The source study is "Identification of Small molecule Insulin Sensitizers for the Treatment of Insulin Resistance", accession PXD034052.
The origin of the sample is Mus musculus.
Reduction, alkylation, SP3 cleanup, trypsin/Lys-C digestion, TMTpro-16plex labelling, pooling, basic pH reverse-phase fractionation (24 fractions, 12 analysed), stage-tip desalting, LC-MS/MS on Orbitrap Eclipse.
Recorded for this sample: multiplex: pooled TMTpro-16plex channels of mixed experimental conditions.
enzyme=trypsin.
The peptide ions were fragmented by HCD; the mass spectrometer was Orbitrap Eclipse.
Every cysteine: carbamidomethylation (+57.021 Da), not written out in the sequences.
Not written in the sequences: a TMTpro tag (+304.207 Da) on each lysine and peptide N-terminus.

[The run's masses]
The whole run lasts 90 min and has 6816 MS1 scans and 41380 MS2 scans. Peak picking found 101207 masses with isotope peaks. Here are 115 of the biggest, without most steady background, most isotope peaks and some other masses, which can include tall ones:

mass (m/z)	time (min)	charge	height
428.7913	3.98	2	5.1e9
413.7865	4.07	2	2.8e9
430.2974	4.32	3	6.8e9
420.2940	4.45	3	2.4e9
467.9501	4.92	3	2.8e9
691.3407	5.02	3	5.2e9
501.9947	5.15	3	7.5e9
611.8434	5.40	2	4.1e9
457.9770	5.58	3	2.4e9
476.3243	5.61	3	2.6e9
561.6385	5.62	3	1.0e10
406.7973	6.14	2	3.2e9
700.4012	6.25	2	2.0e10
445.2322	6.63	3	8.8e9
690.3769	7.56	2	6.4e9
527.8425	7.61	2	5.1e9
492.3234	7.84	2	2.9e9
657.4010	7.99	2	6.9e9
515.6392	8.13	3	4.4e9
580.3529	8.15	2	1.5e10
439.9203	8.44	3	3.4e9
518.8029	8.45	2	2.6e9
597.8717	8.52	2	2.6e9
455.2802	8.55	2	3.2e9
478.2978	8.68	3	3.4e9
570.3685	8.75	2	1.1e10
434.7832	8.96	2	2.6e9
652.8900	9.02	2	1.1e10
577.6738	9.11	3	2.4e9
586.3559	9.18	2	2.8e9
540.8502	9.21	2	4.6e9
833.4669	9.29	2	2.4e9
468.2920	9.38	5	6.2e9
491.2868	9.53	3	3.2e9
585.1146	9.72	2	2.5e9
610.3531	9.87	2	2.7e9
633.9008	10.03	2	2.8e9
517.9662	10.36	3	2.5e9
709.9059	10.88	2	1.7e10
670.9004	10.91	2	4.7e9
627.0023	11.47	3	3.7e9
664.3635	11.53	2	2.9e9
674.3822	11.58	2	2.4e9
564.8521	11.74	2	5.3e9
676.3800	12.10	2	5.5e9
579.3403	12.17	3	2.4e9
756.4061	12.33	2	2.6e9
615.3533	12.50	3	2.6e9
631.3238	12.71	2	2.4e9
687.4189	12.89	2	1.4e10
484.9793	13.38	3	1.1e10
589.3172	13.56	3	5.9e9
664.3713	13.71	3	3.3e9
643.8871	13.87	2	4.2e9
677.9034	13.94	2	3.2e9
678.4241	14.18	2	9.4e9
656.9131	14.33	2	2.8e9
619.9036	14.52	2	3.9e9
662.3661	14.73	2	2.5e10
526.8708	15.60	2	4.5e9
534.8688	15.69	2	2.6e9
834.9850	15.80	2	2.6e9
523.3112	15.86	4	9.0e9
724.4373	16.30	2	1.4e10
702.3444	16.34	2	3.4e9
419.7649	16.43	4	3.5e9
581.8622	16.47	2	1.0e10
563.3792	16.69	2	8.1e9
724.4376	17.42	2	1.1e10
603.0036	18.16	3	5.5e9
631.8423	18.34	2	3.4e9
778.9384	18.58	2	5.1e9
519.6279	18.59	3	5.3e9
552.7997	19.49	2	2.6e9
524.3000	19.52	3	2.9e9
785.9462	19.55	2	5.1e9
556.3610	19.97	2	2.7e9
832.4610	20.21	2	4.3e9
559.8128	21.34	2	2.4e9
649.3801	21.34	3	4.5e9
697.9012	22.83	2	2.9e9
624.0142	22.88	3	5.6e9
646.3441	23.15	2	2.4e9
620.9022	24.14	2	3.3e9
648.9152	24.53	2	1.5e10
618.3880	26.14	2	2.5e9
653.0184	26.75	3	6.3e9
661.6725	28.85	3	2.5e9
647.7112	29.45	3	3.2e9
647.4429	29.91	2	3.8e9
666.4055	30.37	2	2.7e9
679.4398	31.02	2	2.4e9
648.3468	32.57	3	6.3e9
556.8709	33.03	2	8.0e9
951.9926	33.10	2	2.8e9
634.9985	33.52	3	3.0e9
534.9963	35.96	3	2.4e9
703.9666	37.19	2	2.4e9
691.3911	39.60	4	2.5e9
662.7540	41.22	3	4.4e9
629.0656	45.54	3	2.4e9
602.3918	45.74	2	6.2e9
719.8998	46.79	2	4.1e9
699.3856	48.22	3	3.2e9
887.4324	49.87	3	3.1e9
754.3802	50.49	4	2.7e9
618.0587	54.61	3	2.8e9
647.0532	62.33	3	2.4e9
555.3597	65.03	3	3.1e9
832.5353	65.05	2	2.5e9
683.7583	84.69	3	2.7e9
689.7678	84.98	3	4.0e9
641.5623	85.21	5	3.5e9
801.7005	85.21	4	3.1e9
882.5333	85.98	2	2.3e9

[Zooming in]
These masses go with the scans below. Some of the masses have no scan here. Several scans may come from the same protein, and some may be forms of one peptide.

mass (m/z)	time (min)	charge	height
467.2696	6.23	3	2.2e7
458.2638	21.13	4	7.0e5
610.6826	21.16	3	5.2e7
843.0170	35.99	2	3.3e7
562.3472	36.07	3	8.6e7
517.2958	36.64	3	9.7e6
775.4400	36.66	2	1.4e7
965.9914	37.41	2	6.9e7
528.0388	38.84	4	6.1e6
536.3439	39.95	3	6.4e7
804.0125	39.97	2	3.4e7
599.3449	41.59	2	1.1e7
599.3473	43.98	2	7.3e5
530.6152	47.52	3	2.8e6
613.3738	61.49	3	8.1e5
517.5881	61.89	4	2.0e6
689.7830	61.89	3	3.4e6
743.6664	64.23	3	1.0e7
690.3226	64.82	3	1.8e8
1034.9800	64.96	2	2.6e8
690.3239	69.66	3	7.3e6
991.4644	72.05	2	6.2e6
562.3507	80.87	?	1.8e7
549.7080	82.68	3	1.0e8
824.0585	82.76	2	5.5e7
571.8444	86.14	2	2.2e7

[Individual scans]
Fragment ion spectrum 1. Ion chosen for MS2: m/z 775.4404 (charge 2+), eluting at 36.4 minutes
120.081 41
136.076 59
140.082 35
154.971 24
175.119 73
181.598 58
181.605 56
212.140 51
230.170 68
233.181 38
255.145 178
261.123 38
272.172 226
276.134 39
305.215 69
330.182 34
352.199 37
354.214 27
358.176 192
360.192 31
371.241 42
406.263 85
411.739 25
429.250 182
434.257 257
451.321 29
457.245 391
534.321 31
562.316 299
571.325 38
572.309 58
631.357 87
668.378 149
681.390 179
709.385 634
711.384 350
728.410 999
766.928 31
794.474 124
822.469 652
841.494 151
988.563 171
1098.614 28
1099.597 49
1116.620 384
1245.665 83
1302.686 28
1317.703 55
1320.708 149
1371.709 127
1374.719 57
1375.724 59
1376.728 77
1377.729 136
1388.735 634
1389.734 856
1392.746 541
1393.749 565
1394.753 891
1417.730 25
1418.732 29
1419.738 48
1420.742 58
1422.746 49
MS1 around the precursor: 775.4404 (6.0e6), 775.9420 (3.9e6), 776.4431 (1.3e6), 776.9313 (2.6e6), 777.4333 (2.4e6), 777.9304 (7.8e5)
Candidates, best first: {"EQFIPPYVPR": 0.99}
Protein: Epidermal growth factor receptor kinase substrate 8 (Eps8, Q08509)
Peaks accounted for:
120.081	imm. F
136.076	imm. Y
175.119	y1
255.145	y2-NH3
261.123	int PY
272.172	y2
276.134	int QF
305.215	cleaved tag
354.214	y3-NH3
358.176	int PPY
360.192	int PYV
371.241	y3
406.263	a1
434.257	b1
457.245	int PPYV
534.321	a2
562.316	b2
631.357	y5
681.390	a3
709.385	b3
711.384	y6-NH3
728.410	y6
766.928	prec-NH3 2+
794.474	a4
822.469	b4
841.494	y7
988.563	y8
1099.597	y9-NH3
1116.620	y9

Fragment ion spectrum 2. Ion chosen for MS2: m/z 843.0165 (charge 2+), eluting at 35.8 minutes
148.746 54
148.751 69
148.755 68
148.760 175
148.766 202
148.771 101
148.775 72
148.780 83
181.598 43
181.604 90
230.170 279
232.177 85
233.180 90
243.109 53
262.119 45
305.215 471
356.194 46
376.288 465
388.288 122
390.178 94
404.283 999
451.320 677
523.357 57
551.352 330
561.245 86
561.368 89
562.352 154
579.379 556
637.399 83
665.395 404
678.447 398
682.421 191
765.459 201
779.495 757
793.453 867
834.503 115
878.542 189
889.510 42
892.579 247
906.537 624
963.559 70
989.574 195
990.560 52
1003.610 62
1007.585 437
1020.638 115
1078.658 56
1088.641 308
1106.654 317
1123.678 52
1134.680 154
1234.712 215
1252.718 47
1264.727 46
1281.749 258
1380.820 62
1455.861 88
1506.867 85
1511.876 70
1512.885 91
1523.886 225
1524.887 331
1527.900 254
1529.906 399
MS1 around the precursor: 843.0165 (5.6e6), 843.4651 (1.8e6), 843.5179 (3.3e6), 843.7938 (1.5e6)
Candidates, best first: {"VFNQITVQK": 0.99}
Protein: Epidermal growth factor receptor kinase substrate 8 (Eps8, Q08509)
Peaks accounted for:
243.109	int NQ
262.119	int FN
305.215	cleaved tag
356.194	int NQI
376.288	a1
390.178	int FNQ
404.283	b1
451.320	y1
523.357	a2
551.352	b2
561.368	y2-H2O
562.352	y2-NH3
579.379	y2
637.399	a3
665.395	b3
678.447	y3
765.459	a4
779.495	y4
793.453	b4
834.503	prec-NH3 2+
878.542	a5
889.510	b5-NH3
892.579	y5
906.537	b5
989.574	b6-H2O
990.560	b6-NH3
1003.610	y6-NH3
1007.585	b6
1020.638	y6
1078.658	a7
1088.641	b7-H2O
1106.654	b7
1134.680	y7
1234.712	b8
1264.727	y8-NH3
1281.749	y8

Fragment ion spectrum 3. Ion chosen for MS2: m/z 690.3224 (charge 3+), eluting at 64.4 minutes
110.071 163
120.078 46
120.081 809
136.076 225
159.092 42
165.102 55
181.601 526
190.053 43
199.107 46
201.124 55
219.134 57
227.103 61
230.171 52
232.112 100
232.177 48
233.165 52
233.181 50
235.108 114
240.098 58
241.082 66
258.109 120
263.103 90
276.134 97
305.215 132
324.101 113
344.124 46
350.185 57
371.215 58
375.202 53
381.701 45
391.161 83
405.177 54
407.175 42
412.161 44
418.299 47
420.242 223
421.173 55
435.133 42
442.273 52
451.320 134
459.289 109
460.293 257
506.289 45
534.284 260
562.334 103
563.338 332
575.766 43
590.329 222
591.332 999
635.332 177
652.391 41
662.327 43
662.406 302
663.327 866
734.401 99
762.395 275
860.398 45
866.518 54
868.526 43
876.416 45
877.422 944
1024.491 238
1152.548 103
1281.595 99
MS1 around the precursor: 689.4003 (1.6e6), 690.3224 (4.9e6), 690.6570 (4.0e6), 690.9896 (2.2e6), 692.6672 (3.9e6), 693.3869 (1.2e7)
Candidates, best first: {"DNEVDFQEYCVFLS": 0.99}
Protein: Protein S100-A4 (S100a4, P07091)
Peaks accounted for:
120.081	imm. F
136.076	imm. Y
201.124	y2-H2O
219.134	y2
235.108	int DF-CO
240.098	int QE-H2O
258.109	int QE
263.103	int DF
276.134	int FQ
305.215	cleaved tag
324.101	int YC
391.161	int DFQ
405.177	int FQE
407.175	int CVF
420.242	b1
421.173	int QEY
506.289	a2
534.284	b2
635.332	a3
663.327	b3
734.401	a4
762.395	b4
860.398	b5-NH3
877.422	b5
1024.491	b6
1152.548	b7
1281.595	b8

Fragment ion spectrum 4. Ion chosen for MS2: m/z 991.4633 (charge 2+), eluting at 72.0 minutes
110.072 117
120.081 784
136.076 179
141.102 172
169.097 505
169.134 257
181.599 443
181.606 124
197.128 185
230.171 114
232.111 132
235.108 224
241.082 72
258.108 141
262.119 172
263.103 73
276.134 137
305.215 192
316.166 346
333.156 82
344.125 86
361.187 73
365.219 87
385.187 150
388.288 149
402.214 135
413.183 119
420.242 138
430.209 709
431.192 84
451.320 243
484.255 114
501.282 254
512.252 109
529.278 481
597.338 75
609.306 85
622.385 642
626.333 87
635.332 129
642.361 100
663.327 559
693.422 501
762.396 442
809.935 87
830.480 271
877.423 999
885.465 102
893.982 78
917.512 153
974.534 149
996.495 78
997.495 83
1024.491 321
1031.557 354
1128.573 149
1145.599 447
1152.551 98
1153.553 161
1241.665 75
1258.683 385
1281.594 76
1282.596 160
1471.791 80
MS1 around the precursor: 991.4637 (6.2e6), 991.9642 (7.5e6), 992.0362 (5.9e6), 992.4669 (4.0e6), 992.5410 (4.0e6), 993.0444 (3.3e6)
Against scan 3, this peptide measures about 87.03 Da lighter. Shared peaks include that scan's b1, b3, b4, b5, b6, b7 and b8.
Candidates, best first: {"DNEVDFQEYCVFL": 0.99}
Protein: Protein S100-A4 (S100a4, P07091)
Peaks accounted for:
120.081	imm. F
136.076	imm. Y
305.215	cleaved tag
420.242	b1
635.332	a3
663.327	b3
762.396	b4
877.423	b5
996.495	a6
997.495	a6 M+1
1024.491	b6
1152.551	b7
1281.594	b8

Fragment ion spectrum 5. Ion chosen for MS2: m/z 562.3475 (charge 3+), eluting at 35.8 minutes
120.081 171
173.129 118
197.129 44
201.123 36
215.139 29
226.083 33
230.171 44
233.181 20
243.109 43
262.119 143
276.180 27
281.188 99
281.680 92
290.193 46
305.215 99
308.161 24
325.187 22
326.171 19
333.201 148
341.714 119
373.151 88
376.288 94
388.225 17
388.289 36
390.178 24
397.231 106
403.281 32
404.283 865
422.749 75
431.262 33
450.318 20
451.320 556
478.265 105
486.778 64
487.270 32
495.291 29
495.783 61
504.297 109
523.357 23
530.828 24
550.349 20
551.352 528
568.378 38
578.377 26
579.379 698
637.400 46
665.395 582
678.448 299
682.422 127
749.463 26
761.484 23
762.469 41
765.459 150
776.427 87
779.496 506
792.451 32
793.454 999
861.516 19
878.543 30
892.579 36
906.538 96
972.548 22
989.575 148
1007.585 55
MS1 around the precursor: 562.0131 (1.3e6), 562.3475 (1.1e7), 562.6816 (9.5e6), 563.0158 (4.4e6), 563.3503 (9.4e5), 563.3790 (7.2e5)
Same neutral mass as scan 2, in a different charge state and at about the same time. The peaks in common include that scan's b4, b5, b6, y1, y2, y3, y4 and y5.
Candidates, best first: {"VFNQITVQK": 0.99}
Protein: Epidermal growth factor receptor kinase substrate 8 (Eps8, Q08509)
Peaks accounted for:
120.081	imm. F
173.129	int TV-CO
197.129	int IT-H2O
201.123	int TV
215.139	int IT
243.109	int NQ
262.119	int FN
281.680	y2-NH3 2+
290.193	y2 2+
305.215	cleaved tag
376.288	a1
390.178	int FNQ
404.283	b1
451.320	y1
523.357	a2
551.352	b2
579.379	y2
637.400	a3
665.395	b3
678.448	y3
761.484	y4-H2O
762.469	y4-NH3
765.459	a4
776.427	b4-NH3
779.496	y4
793.454	b4
878.543	a5
892.579	y5
906.538	b5
989.575	b6-H2O
1007.585	b6

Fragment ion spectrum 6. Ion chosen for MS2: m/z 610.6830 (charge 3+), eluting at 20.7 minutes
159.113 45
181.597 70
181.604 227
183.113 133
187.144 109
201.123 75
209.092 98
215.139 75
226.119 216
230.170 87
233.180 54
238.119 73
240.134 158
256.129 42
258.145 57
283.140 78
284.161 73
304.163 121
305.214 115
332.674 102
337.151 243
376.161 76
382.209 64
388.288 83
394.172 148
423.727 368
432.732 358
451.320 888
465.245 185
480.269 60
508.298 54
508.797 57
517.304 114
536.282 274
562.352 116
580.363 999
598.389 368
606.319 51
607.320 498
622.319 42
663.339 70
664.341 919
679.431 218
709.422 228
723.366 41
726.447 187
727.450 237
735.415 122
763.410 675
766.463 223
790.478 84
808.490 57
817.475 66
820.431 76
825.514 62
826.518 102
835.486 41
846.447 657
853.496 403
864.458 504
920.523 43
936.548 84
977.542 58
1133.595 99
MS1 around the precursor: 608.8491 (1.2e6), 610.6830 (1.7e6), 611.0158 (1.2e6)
Candidates, best first: {"CAAGVTISSVEK": 0.99}
Protein: Pyrroline-5-carboxylate reductase 2 (Pycr2, Q922Q4)
Peaks accounted for:
183.113	int VT-H2O
187.144	int TI-CO
201.123	int VT
215.139	int TI
240.134	int GVT-H2O
258.145	int GVT
305.214	cleaved tag
451.320	y1
465.245	b1
536.282	b2
562.352	y2-H2O
580.363	y2
607.320	b3
664.341	b4
679.431	y3
735.415	a5
763.410	b5
766.463	y4
835.486	y5-H2O
846.447	b6-H2O
853.496	y5
864.458	b6
977.542	b7
1133.595	b9-H2O

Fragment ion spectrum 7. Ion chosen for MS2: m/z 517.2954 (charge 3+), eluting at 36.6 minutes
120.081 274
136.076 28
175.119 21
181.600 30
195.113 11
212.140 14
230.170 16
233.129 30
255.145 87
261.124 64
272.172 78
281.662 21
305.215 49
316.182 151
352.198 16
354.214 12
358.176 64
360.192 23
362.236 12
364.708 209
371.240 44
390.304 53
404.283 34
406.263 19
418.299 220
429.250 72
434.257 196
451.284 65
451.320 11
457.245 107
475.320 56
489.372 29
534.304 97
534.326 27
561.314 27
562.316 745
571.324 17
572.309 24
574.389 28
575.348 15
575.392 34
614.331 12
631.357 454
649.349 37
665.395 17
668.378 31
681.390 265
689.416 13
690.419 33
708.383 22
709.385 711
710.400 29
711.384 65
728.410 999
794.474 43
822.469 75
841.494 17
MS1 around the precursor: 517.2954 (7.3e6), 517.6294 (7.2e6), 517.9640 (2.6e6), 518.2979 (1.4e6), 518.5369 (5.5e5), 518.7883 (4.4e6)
The same neutral mass as scan 1, at another charge and at about the same time. Shared peaks include scan 1's b3, b4, y1, y2, y3, y5, y6 and y7.
Candidates, best first: {"EQFIPPYVPR": 0.99}
Protein: Epidermal growth factor receptor kinase substrate 8 (Eps8, Q08509)
Peaks accounted for:
120.081	imm. F
136.076	imm. Y
175.119	y1
195.113	int PP
233.129	int PY-CO
255.145	y2-NH3
261.124	int PY
272.172	y2
305.215	cleaved tag
316.182	y5 2+
354.214	y3-NH3
358.176	int PPY
360.192	int PYV
364.708	y6 2+
371.240	y3
406.263	a1
434.257	b1
457.245	int PPYV
534.304	y4
534.326	a2
562.316	b2
614.331	y5-NH3
631.357	y5
681.390	a3
709.385	b3
711.384	y6-NH3
728.410	y6
794.474	a4
822.469	b4
841.494	y7

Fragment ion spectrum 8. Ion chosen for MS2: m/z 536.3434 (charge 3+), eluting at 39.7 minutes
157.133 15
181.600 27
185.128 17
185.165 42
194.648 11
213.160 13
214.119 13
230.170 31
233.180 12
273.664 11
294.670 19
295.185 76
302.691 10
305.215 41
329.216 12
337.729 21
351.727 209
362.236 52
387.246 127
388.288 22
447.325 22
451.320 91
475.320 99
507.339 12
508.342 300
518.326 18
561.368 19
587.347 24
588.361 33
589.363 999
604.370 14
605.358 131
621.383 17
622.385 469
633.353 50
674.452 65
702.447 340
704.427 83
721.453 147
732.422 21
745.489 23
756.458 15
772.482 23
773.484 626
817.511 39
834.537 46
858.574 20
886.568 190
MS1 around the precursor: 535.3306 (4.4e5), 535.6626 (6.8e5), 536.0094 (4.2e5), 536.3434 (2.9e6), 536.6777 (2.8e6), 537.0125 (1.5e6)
Candidates, best first: {"GINIALVNGK": 0.99}
Protein: Protein FAM3C (Fam3c, Q91VU0)
Peaks accounted for:
157.133	int IA-CO
185.128	int IA
185.165	int LV-CO
213.160	int LV
214.119	int VN
305.215	cleaved tag
362.236	b1
447.325	a2
451.320	y1
475.320	b2
508.342	y2
561.368	a3
589.363	b3
604.370	y3-H2O
605.358	y3-NH3
622.385	y3
674.452	a4
702.447	b4
704.427	y4-NH3
721.453	y4
745.489	a5
756.458	b5-NH3
773.484	b5
817.511	y5-NH3
834.537	y5
858.574	a6
886.568	b6

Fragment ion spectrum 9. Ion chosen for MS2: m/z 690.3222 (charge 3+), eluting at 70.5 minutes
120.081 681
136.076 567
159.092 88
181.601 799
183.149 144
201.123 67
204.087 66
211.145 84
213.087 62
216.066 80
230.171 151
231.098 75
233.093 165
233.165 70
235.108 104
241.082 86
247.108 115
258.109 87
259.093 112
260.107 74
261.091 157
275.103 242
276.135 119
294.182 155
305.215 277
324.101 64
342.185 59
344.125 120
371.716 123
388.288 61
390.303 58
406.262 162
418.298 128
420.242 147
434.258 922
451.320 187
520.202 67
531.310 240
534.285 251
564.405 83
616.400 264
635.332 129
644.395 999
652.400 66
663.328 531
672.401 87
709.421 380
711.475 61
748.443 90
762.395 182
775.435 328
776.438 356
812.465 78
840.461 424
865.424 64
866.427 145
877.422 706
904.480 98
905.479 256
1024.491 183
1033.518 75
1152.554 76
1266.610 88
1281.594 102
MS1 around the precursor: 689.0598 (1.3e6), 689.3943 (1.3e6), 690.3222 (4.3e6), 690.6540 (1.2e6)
Same precursor as scan 3, but 6 min later. Shared peaks include that scan's b1, b2, b3, b4, b5, b6, b7 and b8.
Candidates, best first: {"DNEVDFQEYCVFLS": 0.99}
Protein: Protein S100-A4 (S100a4, P07091)
Peaks accounted for:
120.081	imm. F
136.076	imm. Y
201.123	y2-H2O
305.215	cleaved tag
420.242	b1
520.202	int DFQE
534.285	b2
635.332	a3
663.328	b3
762.395	b4
877.422	b5
1024.491	b6
1152.554	b7
1281.594	b8

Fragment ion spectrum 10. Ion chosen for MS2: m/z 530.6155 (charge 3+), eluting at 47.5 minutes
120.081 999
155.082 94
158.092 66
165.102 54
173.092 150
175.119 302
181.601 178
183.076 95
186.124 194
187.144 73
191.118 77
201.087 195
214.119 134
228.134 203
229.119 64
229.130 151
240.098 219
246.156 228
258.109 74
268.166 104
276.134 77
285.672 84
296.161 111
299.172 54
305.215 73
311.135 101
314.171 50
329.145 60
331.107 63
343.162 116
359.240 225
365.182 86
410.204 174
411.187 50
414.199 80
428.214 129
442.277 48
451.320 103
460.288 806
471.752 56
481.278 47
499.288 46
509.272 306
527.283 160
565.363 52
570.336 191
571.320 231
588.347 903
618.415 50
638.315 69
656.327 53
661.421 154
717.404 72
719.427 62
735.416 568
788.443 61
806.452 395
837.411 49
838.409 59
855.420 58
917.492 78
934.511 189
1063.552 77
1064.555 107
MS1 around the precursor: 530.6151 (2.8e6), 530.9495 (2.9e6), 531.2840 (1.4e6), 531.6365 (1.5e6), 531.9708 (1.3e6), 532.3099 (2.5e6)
Candidates, best first: no peptide assigned

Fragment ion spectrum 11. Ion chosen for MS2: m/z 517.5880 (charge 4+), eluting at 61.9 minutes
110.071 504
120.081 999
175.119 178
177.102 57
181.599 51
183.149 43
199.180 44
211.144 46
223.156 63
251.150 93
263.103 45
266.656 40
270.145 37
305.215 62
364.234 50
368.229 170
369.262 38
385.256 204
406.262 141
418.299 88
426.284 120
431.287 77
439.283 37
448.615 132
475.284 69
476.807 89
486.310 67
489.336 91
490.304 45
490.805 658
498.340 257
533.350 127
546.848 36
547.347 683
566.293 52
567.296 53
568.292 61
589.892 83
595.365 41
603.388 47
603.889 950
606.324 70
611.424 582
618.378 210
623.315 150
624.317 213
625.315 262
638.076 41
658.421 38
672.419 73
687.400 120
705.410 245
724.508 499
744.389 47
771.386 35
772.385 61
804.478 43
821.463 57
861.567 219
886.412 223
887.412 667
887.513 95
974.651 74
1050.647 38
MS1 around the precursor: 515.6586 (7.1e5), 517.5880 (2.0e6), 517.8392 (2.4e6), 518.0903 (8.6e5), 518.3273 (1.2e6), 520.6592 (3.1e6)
Candidates, best first: {"KNEILHLILPLR": 0.99}
Protein: Integrator complex assembly factor WDR73 (Wdr73, Q9CWR1)
Peaks accounted for:
110.071	imm. H
175.119	y1
183.149	int LP-CO
211.144	int LP
223.156	int LH-CO
251.150	int LH
305.215	cleaved tag
364.234	int ILH
368.229	y3-NH3
369.262	b1 2+
385.256	y3
406.262	y10 3+
426.284	b2 2+
431.287	y7 2+
448.615	b6 3+
486.310	b7 3+
490.805	b3 2+
498.340	y4
547.347	b4 2+
603.889	b5 2+
611.424	y5
672.419	b6 2+
724.508	y6
861.567	y7
974.651	y8

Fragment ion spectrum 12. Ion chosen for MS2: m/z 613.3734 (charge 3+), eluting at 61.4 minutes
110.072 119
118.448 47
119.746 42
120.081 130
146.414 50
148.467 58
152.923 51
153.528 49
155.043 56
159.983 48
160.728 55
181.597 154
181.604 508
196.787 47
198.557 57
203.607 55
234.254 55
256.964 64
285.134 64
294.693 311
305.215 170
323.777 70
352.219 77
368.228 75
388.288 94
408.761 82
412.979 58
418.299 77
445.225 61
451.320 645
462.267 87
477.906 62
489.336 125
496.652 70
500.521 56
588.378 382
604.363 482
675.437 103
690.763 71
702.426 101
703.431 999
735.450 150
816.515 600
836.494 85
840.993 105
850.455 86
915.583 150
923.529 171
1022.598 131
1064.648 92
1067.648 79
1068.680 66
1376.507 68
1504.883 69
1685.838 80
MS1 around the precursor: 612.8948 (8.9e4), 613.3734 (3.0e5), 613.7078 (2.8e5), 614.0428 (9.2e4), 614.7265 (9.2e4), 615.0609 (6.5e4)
Candidates, best first: {"ALDVIVSTFHK": 0.98}
Protein: Protein S100-A4 (S100a4, P07091)
Peaks accounted for:
110.072	imm. H
120.081	imm. F
285.134	int FH
294.693	y2 2+
305.215	cleaved tag
368.228	y3 2+
451.320	y1
462.267	y5 2+
489.336	b2
588.378	y2
604.363	b3
675.437	a4
703.431	b4
735.450	y3
816.515	b5
836.494	y4
915.583	b6
923.529	y5
1022.598	y6

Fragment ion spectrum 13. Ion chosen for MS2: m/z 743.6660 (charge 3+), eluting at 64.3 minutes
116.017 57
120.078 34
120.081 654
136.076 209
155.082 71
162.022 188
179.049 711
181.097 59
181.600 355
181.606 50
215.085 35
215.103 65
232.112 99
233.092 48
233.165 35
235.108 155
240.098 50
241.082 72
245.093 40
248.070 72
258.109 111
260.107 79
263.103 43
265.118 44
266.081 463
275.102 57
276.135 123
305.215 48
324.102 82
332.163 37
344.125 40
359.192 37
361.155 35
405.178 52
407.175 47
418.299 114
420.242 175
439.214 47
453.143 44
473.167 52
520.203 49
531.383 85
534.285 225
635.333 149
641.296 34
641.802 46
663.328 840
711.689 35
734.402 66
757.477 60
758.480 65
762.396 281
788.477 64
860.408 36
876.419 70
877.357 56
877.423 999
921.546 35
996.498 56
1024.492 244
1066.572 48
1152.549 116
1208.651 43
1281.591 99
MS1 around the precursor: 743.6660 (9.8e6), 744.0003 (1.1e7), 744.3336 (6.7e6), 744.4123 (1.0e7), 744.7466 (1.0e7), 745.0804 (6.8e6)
Compared with scan 3, this peptide measures about 160.03 Da heavier. The peaks in common include that scan's b1, b2, b3, b4, b5, b6, b7 and b8.
Candidates, best first: {"DNEVDFQEYCVFLSC": 0.99}
Protein: Protein S100-A4 (S100a4, P07091)
Peaks accounted for:
120.081	imm. F
136.076	imm. Y
179.049	y1
215.103	int VD
232.112	int CV-CO
235.108	int DF-CO
240.098	int QE-H2O
248.070	y2-H2O
258.109	int QE
260.107	int CV
263.103	int DF
266.081	y2
276.135	int FQ
305.215	cleaved tag
324.102	int YC
361.155	y3-H2O
405.178	int FQE
407.175	int CVF
420.242	b1
453.143	int EYC
520.203	int DFQE
534.285	b2
635.333	a3
663.328	b3
734.402	a4
762.396	b4
877.423	b5
996.498	a6
1024.492	b6
1152.549	b7
1281.591	b8

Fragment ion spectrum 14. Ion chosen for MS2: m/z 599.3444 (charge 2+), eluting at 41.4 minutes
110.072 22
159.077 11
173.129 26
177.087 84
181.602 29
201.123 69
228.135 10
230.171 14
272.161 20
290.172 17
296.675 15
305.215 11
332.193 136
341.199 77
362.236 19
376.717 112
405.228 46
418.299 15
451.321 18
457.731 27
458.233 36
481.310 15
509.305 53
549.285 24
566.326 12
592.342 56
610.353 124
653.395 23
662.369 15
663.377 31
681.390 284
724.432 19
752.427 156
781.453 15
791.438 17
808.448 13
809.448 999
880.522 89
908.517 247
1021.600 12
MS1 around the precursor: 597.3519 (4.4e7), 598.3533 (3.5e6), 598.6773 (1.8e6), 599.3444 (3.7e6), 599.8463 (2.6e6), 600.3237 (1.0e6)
Candidates, best first: {"GFTAAGVLSA": 0.99}
Protein: Pyrroline-5-carboxylate reductase 2 (Pycr2, Q922Q4)
Peaks accounted for:
159.077	y2-H2O
173.129	int LS-CO
177.087	y2
201.123	int LS
228.135	int AGV
272.161	y3-H2O
290.172	y3
305.215	cleaved tag
362.236	b1
481.310	a2
509.305	b2
592.342	b3-H2O
610.353	b3
653.395	a4
663.377	b4-H2O
681.390	b4
724.432	a5
752.427	b5
781.453	a6
791.438	b6-H2O
809.448	b6
880.522	a7
908.517	b7
1021.600	b8

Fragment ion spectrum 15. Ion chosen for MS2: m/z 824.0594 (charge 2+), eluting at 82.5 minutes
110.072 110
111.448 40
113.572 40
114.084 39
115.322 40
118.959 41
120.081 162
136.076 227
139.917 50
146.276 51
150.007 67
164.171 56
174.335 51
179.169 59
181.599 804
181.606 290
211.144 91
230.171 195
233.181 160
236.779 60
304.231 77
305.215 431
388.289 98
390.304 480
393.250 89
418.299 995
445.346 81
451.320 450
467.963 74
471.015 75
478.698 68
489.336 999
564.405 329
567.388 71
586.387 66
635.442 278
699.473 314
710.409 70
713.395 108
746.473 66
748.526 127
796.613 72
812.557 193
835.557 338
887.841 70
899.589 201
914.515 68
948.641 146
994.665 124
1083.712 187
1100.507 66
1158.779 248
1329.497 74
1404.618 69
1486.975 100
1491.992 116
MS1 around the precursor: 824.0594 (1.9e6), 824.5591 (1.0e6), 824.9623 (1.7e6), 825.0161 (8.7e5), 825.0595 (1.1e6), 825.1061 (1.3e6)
Candidates, best first: {"LAPLISIALK": 0.99}
Protein: Phosphoglucomutase-1 (Pgm1, Q9D0F9)
Peaks accounted for:
211.144	int PL
305.215	cleaved tag
390.304	a1
418.299	b1
451.320	y1
489.336	b2
564.405	y2
586.387	b3
635.442	y3
699.473	b4
748.526	y4
812.557	b5
835.557	y5
899.589	b6
948.641	y6
994.665	b7-H2O
1083.712	b8
1158.779	y8

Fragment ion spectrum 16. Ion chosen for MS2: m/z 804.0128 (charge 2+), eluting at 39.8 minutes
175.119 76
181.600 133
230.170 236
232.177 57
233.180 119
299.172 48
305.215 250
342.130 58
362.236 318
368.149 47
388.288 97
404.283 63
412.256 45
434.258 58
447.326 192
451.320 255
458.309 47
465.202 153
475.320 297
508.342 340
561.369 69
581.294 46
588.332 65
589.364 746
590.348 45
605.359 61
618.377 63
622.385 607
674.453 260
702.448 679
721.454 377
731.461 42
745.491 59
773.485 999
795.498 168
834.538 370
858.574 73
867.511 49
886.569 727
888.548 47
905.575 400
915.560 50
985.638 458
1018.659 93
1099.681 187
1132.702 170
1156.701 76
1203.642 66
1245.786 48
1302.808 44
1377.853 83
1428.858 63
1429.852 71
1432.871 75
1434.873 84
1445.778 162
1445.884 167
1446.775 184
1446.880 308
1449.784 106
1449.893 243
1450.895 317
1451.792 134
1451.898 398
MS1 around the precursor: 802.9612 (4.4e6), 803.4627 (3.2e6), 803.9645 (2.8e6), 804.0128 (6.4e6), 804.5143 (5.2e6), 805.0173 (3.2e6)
The same neutral mass as scan 8, at another charge and at about the same time. The peaks in common include that scan's b4, b5, b6, y1, y2, y3, y4 and y5.
Candidates, best first: {"GINIALVNGK": 0.99}
Protein: Protein FAM3C (Fam3c, Q91VU0)
Peaks accounted for:
299.172	int NIA
305.215	cleaved tag
362.236	b1
412.256	int INIA
447.326	a2
451.320	y1
475.320	b2
508.342	y2
561.369	a3
589.364	b3
605.359	y3-NH3
622.385	y3
674.453	a4
702.448	b4
721.454	y4
745.491	a5
773.485	b5
795.498	prec-NH3 2+
834.538	y5
858.574	a6
886.569	b6
888.548	y6-NH3
905.575	y6
985.638	b7
1018.659	y7
1099.681	b8
1132.702	y8
1156.701	b9
1245.786	y9

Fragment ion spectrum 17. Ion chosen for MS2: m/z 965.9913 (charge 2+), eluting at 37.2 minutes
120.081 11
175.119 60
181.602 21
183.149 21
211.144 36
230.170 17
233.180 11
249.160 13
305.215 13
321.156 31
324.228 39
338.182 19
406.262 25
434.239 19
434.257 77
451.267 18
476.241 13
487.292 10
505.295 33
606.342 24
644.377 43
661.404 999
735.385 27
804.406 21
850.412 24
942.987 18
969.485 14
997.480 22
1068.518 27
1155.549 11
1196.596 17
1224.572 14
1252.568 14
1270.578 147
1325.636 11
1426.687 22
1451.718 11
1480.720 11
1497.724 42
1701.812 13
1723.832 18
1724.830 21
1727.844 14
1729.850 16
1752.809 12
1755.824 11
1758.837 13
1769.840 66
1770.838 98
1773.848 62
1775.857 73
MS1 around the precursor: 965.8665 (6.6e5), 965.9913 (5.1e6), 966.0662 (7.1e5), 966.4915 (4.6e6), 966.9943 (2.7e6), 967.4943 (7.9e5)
Candidates, best first: not identified

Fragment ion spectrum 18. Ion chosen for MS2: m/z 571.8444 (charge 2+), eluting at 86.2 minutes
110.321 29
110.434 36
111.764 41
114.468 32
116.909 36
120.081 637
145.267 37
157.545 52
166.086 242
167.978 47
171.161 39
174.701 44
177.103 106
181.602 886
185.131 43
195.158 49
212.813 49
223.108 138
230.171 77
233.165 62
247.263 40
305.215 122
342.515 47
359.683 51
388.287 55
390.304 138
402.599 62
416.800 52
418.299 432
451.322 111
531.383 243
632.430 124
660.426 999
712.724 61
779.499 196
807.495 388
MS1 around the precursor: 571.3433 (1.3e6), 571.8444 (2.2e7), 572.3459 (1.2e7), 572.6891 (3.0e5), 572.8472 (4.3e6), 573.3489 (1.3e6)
Candidates, best first: {"LLEFIGF": 0.99}
Protein: Tetratricopeptide repeat protein 39B (Ttc39b, Q8BYY4)
Peaks accounted for:
120.081	imm. F
166.086	y1
223.108	y2
305.215	cleaved tag
390.304	a1
418.299	b1
531.383	b2
632.430	a3
660.426	b3
779.499	a4
807.495	b4

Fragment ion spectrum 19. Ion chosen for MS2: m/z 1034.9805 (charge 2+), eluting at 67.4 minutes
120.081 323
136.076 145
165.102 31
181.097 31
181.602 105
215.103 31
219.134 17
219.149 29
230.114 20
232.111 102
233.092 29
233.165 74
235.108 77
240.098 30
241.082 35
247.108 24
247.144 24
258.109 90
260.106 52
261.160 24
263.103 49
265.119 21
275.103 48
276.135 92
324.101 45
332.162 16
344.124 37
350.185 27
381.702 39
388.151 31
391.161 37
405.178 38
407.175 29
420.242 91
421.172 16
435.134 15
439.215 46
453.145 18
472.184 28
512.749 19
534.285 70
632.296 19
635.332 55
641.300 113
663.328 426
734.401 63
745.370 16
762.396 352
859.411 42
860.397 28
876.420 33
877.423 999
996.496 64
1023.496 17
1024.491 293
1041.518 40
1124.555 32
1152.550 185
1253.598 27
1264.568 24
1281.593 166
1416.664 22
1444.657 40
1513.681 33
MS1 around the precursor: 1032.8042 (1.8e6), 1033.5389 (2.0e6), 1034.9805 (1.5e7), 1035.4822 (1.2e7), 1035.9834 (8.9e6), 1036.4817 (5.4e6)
Same neutral mass as scan 3, in a different charge state, but 3 min later. The peaks in common include that scan's b2, b3, b4, b5, b6, b7, b8 and y2.
Candidates, best first: {"DNEVDFQEYCVFLS": 0.99}
Protein: Protein S100-A4 (S100a4, P07091)
Peaks accounted for:
120.081	imm. F
136.076	imm. Y
215.103	int VD
219.134	y2
219.149	int VF-CO
230.114	int QE-CO
232.111	int CV-CO
233.165	int FL-CO
235.108	int DF-CO
240.098	int QE-H2O
247.144	int VF
258.109	int QE
260.106	int CV
261.160	int FL
263.103	int DF
276.135	int FQ
324.101	int YC
391.161	int DFQ
405.178	int FQE
407.175	int CVF
420.242	b1
421.172	int QEY
435.134	int EYC-H2O
453.145	int EYC
534.285	b2
635.332	a3
663.328	b3
734.401	a4
745.370	b4-NH3
762.396	b4
859.411	b5-H2O
860.397	b5-NH3
877.423	b5
996.496	a6
1024.491	b6
1124.555	a7
1152.550	b7
1253.598	a8
1264.568	b8-NH3
1281.593	b8
1416.664	a9
1444.657	b9

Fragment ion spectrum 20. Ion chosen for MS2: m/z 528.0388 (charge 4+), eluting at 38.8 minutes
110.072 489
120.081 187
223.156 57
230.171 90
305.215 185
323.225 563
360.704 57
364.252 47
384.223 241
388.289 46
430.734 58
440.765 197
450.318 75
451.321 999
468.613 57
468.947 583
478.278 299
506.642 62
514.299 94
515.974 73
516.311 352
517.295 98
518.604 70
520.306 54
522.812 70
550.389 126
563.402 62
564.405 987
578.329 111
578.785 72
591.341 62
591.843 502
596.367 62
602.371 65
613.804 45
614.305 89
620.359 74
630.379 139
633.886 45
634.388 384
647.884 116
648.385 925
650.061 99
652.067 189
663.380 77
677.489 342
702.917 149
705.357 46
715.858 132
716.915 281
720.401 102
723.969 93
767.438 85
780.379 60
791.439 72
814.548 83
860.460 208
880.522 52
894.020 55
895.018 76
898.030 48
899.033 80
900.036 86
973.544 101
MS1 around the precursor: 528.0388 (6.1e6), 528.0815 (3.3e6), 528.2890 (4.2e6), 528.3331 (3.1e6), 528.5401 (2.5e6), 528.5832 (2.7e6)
Candidates, best first: {"PDLHLFQCDEVK": 0.99}
Protein: Epidermal growth factor receptor kinase substrate 8 (Eps8, Q08509)
Peaks accounted for:
110.072	imm. H
120.081	imm. F
305.215	cleaved tag
384.223	b4 2+
440.765	b5 2+
451.321	y1
514.299	b6 2+
517.295	b2
550.389	y2
578.329	b7 2+
630.379	b3
715.858	b9 2+
767.438	b4
780.379	b10 2+
880.522	b5

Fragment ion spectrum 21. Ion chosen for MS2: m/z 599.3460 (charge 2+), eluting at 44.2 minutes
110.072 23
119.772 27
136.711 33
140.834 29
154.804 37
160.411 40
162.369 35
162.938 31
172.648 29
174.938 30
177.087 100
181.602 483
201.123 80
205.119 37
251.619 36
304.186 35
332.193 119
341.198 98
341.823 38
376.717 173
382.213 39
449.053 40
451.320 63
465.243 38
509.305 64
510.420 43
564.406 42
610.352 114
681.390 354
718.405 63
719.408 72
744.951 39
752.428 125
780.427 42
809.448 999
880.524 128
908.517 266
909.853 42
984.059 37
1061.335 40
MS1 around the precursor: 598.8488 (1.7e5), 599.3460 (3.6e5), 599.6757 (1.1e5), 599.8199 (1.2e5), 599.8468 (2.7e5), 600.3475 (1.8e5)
Same precursor as scan 14, but 3 min later. Shared peaks include that scan's b2, b3, b4, b5, b6, b7 and y2.
Candidates, best first: {"GFTAAGVLSA": 0.99}
Protein: Pyrroline-5-carboxylate reductase 2 (Pycr2, Q922Q4)
Peaks accounted for:
177.087	y2
201.123	int LS
509.305	b2
610.352	b3
681.390	b4
752.428	b5
809.448	b6
880.524	a7
908.517	b7

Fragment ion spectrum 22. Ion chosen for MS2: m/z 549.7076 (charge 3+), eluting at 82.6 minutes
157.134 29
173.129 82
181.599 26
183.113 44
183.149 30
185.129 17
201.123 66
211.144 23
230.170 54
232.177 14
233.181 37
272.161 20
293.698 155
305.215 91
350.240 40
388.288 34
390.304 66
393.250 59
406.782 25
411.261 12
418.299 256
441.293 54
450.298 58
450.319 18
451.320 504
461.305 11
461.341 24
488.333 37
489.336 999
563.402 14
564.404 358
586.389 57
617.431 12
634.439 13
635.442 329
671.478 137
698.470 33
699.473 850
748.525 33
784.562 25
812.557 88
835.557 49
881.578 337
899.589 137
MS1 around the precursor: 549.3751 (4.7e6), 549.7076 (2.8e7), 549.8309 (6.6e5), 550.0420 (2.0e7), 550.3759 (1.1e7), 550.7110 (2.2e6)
The same neutral mass as scan 15, in a different charge state and at about the same time. The peaks in common include scan 15's b4, b5, b6, y1, y2, y3, y4 and y5.
Candidates, best first: {"LAPLISIALK": 0.99}
Protein: Phosphoglucomutase-1 (Pgm1, Q9D0F9)
Peaks accounted for:
157.134	int IA-CO
173.129	int IS-CO
183.113	int IS-H2O
183.149	int PL-CO
185.129	int IA
201.123	int IS
211.144	int PL
272.161	int SIA
305.215	cleaved tag
390.304	a1
411.261	int PLIS
418.299	b1
451.320	y1
461.341	a2
489.336	b2
564.404	y2
586.389	b3
617.431	y3-H2O
635.442	y3
671.478	a4
699.473	b4
748.525	y4
784.562	a5
812.557	b5
835.557	y5
881.578	b6-H2O
899.589	b6

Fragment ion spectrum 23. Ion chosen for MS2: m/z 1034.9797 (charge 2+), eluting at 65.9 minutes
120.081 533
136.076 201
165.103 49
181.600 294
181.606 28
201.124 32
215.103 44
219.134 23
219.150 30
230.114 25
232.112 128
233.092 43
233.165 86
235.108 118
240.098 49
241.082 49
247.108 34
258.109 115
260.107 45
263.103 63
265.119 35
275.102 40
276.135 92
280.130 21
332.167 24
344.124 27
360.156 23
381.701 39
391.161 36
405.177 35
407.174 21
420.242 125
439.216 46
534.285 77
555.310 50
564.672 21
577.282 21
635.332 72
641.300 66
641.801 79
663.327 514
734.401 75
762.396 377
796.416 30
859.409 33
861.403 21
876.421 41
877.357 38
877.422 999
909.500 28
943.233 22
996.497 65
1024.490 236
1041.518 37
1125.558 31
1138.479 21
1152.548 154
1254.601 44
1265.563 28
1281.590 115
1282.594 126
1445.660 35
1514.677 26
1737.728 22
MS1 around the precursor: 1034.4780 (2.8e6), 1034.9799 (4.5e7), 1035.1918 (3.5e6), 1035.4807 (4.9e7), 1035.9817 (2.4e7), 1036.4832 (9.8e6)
The same neutral mass as scan 9, at another charge, but 5 min earlier. The peaks in common include scan 9's b1, b2, b3, b4, b5, b6, b7 and b8.
Candidates, best first: {"DNEVDFQEYCVFLS": 0.99}
Protein: Protein S100-A4 (S100a4, P07091)
Peaks accounted for:
120.081	imm. F
136.076	imm. Y
201.124	y2-H2O
215.103	int VD
219.134	y2
230.114	int QE-CO
232.112	int CV-CO
235.108	int DF-CO
240.098	int QE-H2O
258.109	int QE
260.107	int CV
263.103	int DF
276.135	int FQ
391.161	int DFQ
405.177	int FQE
407.174	int CVF
420.242	b1
534.285	b2
635.332	a3
663.327	b3
734.401	a4
762.396	b4
859.409	b5-H2O
877.422	b5
996.497	a6
1024.490	b6
1152.548	b7
1281.590	b8
1282.594	b8 M+1

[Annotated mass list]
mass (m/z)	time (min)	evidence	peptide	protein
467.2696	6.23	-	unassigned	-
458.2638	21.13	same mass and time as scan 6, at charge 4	CAAGVTISSVEK	Pycr2
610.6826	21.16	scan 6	CAAGVTISSVEK	Pycr2
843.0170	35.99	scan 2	VFNQITVQK	Eps8
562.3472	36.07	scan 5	VFNQITVQK	Eps8
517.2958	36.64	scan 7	EQFIPPYVPR	Eps8
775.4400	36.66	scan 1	EQFIPPYVPR	Eps8
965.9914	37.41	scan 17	unassigned	-
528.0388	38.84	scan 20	PDLHLFQCDEVK	Eps8
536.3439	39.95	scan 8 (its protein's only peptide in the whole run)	GINIALVNGK	Fam3c (rests on one peptide)
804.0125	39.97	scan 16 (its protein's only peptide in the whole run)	GINIALVNGK	Fam3c (rests on one peptide)
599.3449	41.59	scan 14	GFTAAGVLSA	Pycr2
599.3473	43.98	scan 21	GFTAAGVLSA	Pycr2
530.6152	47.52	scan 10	unassigned	-
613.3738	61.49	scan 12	ALDVIVSTFHK	S100a4
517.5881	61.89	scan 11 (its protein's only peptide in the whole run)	KNEILHLILPLR	Wdr73 (rests on one peptide)
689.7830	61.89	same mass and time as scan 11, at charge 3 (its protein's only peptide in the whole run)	KNEILHLILPLR	Wdr73 (rests on one peptide)
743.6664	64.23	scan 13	DNEVDFQEYCVFLSC	S100a4
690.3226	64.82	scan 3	DNEVDFQEYCVFLS	S100a4
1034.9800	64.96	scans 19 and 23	DNEVDFQEYCVFLS	S100a4
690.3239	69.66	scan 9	DNEVDFQEYCVFLS	S100a4
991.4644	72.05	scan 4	DNEVDFQEYCVFL	S100a4
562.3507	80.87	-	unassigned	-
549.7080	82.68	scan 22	LAPLISIALK	Pgm1
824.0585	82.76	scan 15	LAPLISIALK	Pgm1
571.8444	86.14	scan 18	LLEFIGF	Ttc39b

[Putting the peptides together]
- Scans 1, 2, 5, 7 and 20: 3 peptides of Epidermal growth factor receptor kinase substrate 8 (Eps8, Q08509). These scans cover residues 161-172, 423-432 and 772-780 of its 821 residues.
- Scans 3, 4, 9, 12, 13, 19 and 23: 4 peptides of Protein S100-A4 (S100a4, P07091). These scans cover residues 8-18 and 67-81 of its 101 residues.
- Scans 6, 14 and 21: 2 peptides of Pyrroline-5-carboxylate reductase 2 (Pycr2, Q922Q4). These scans cover residues 18-27 and 95-106 of its 320 residues.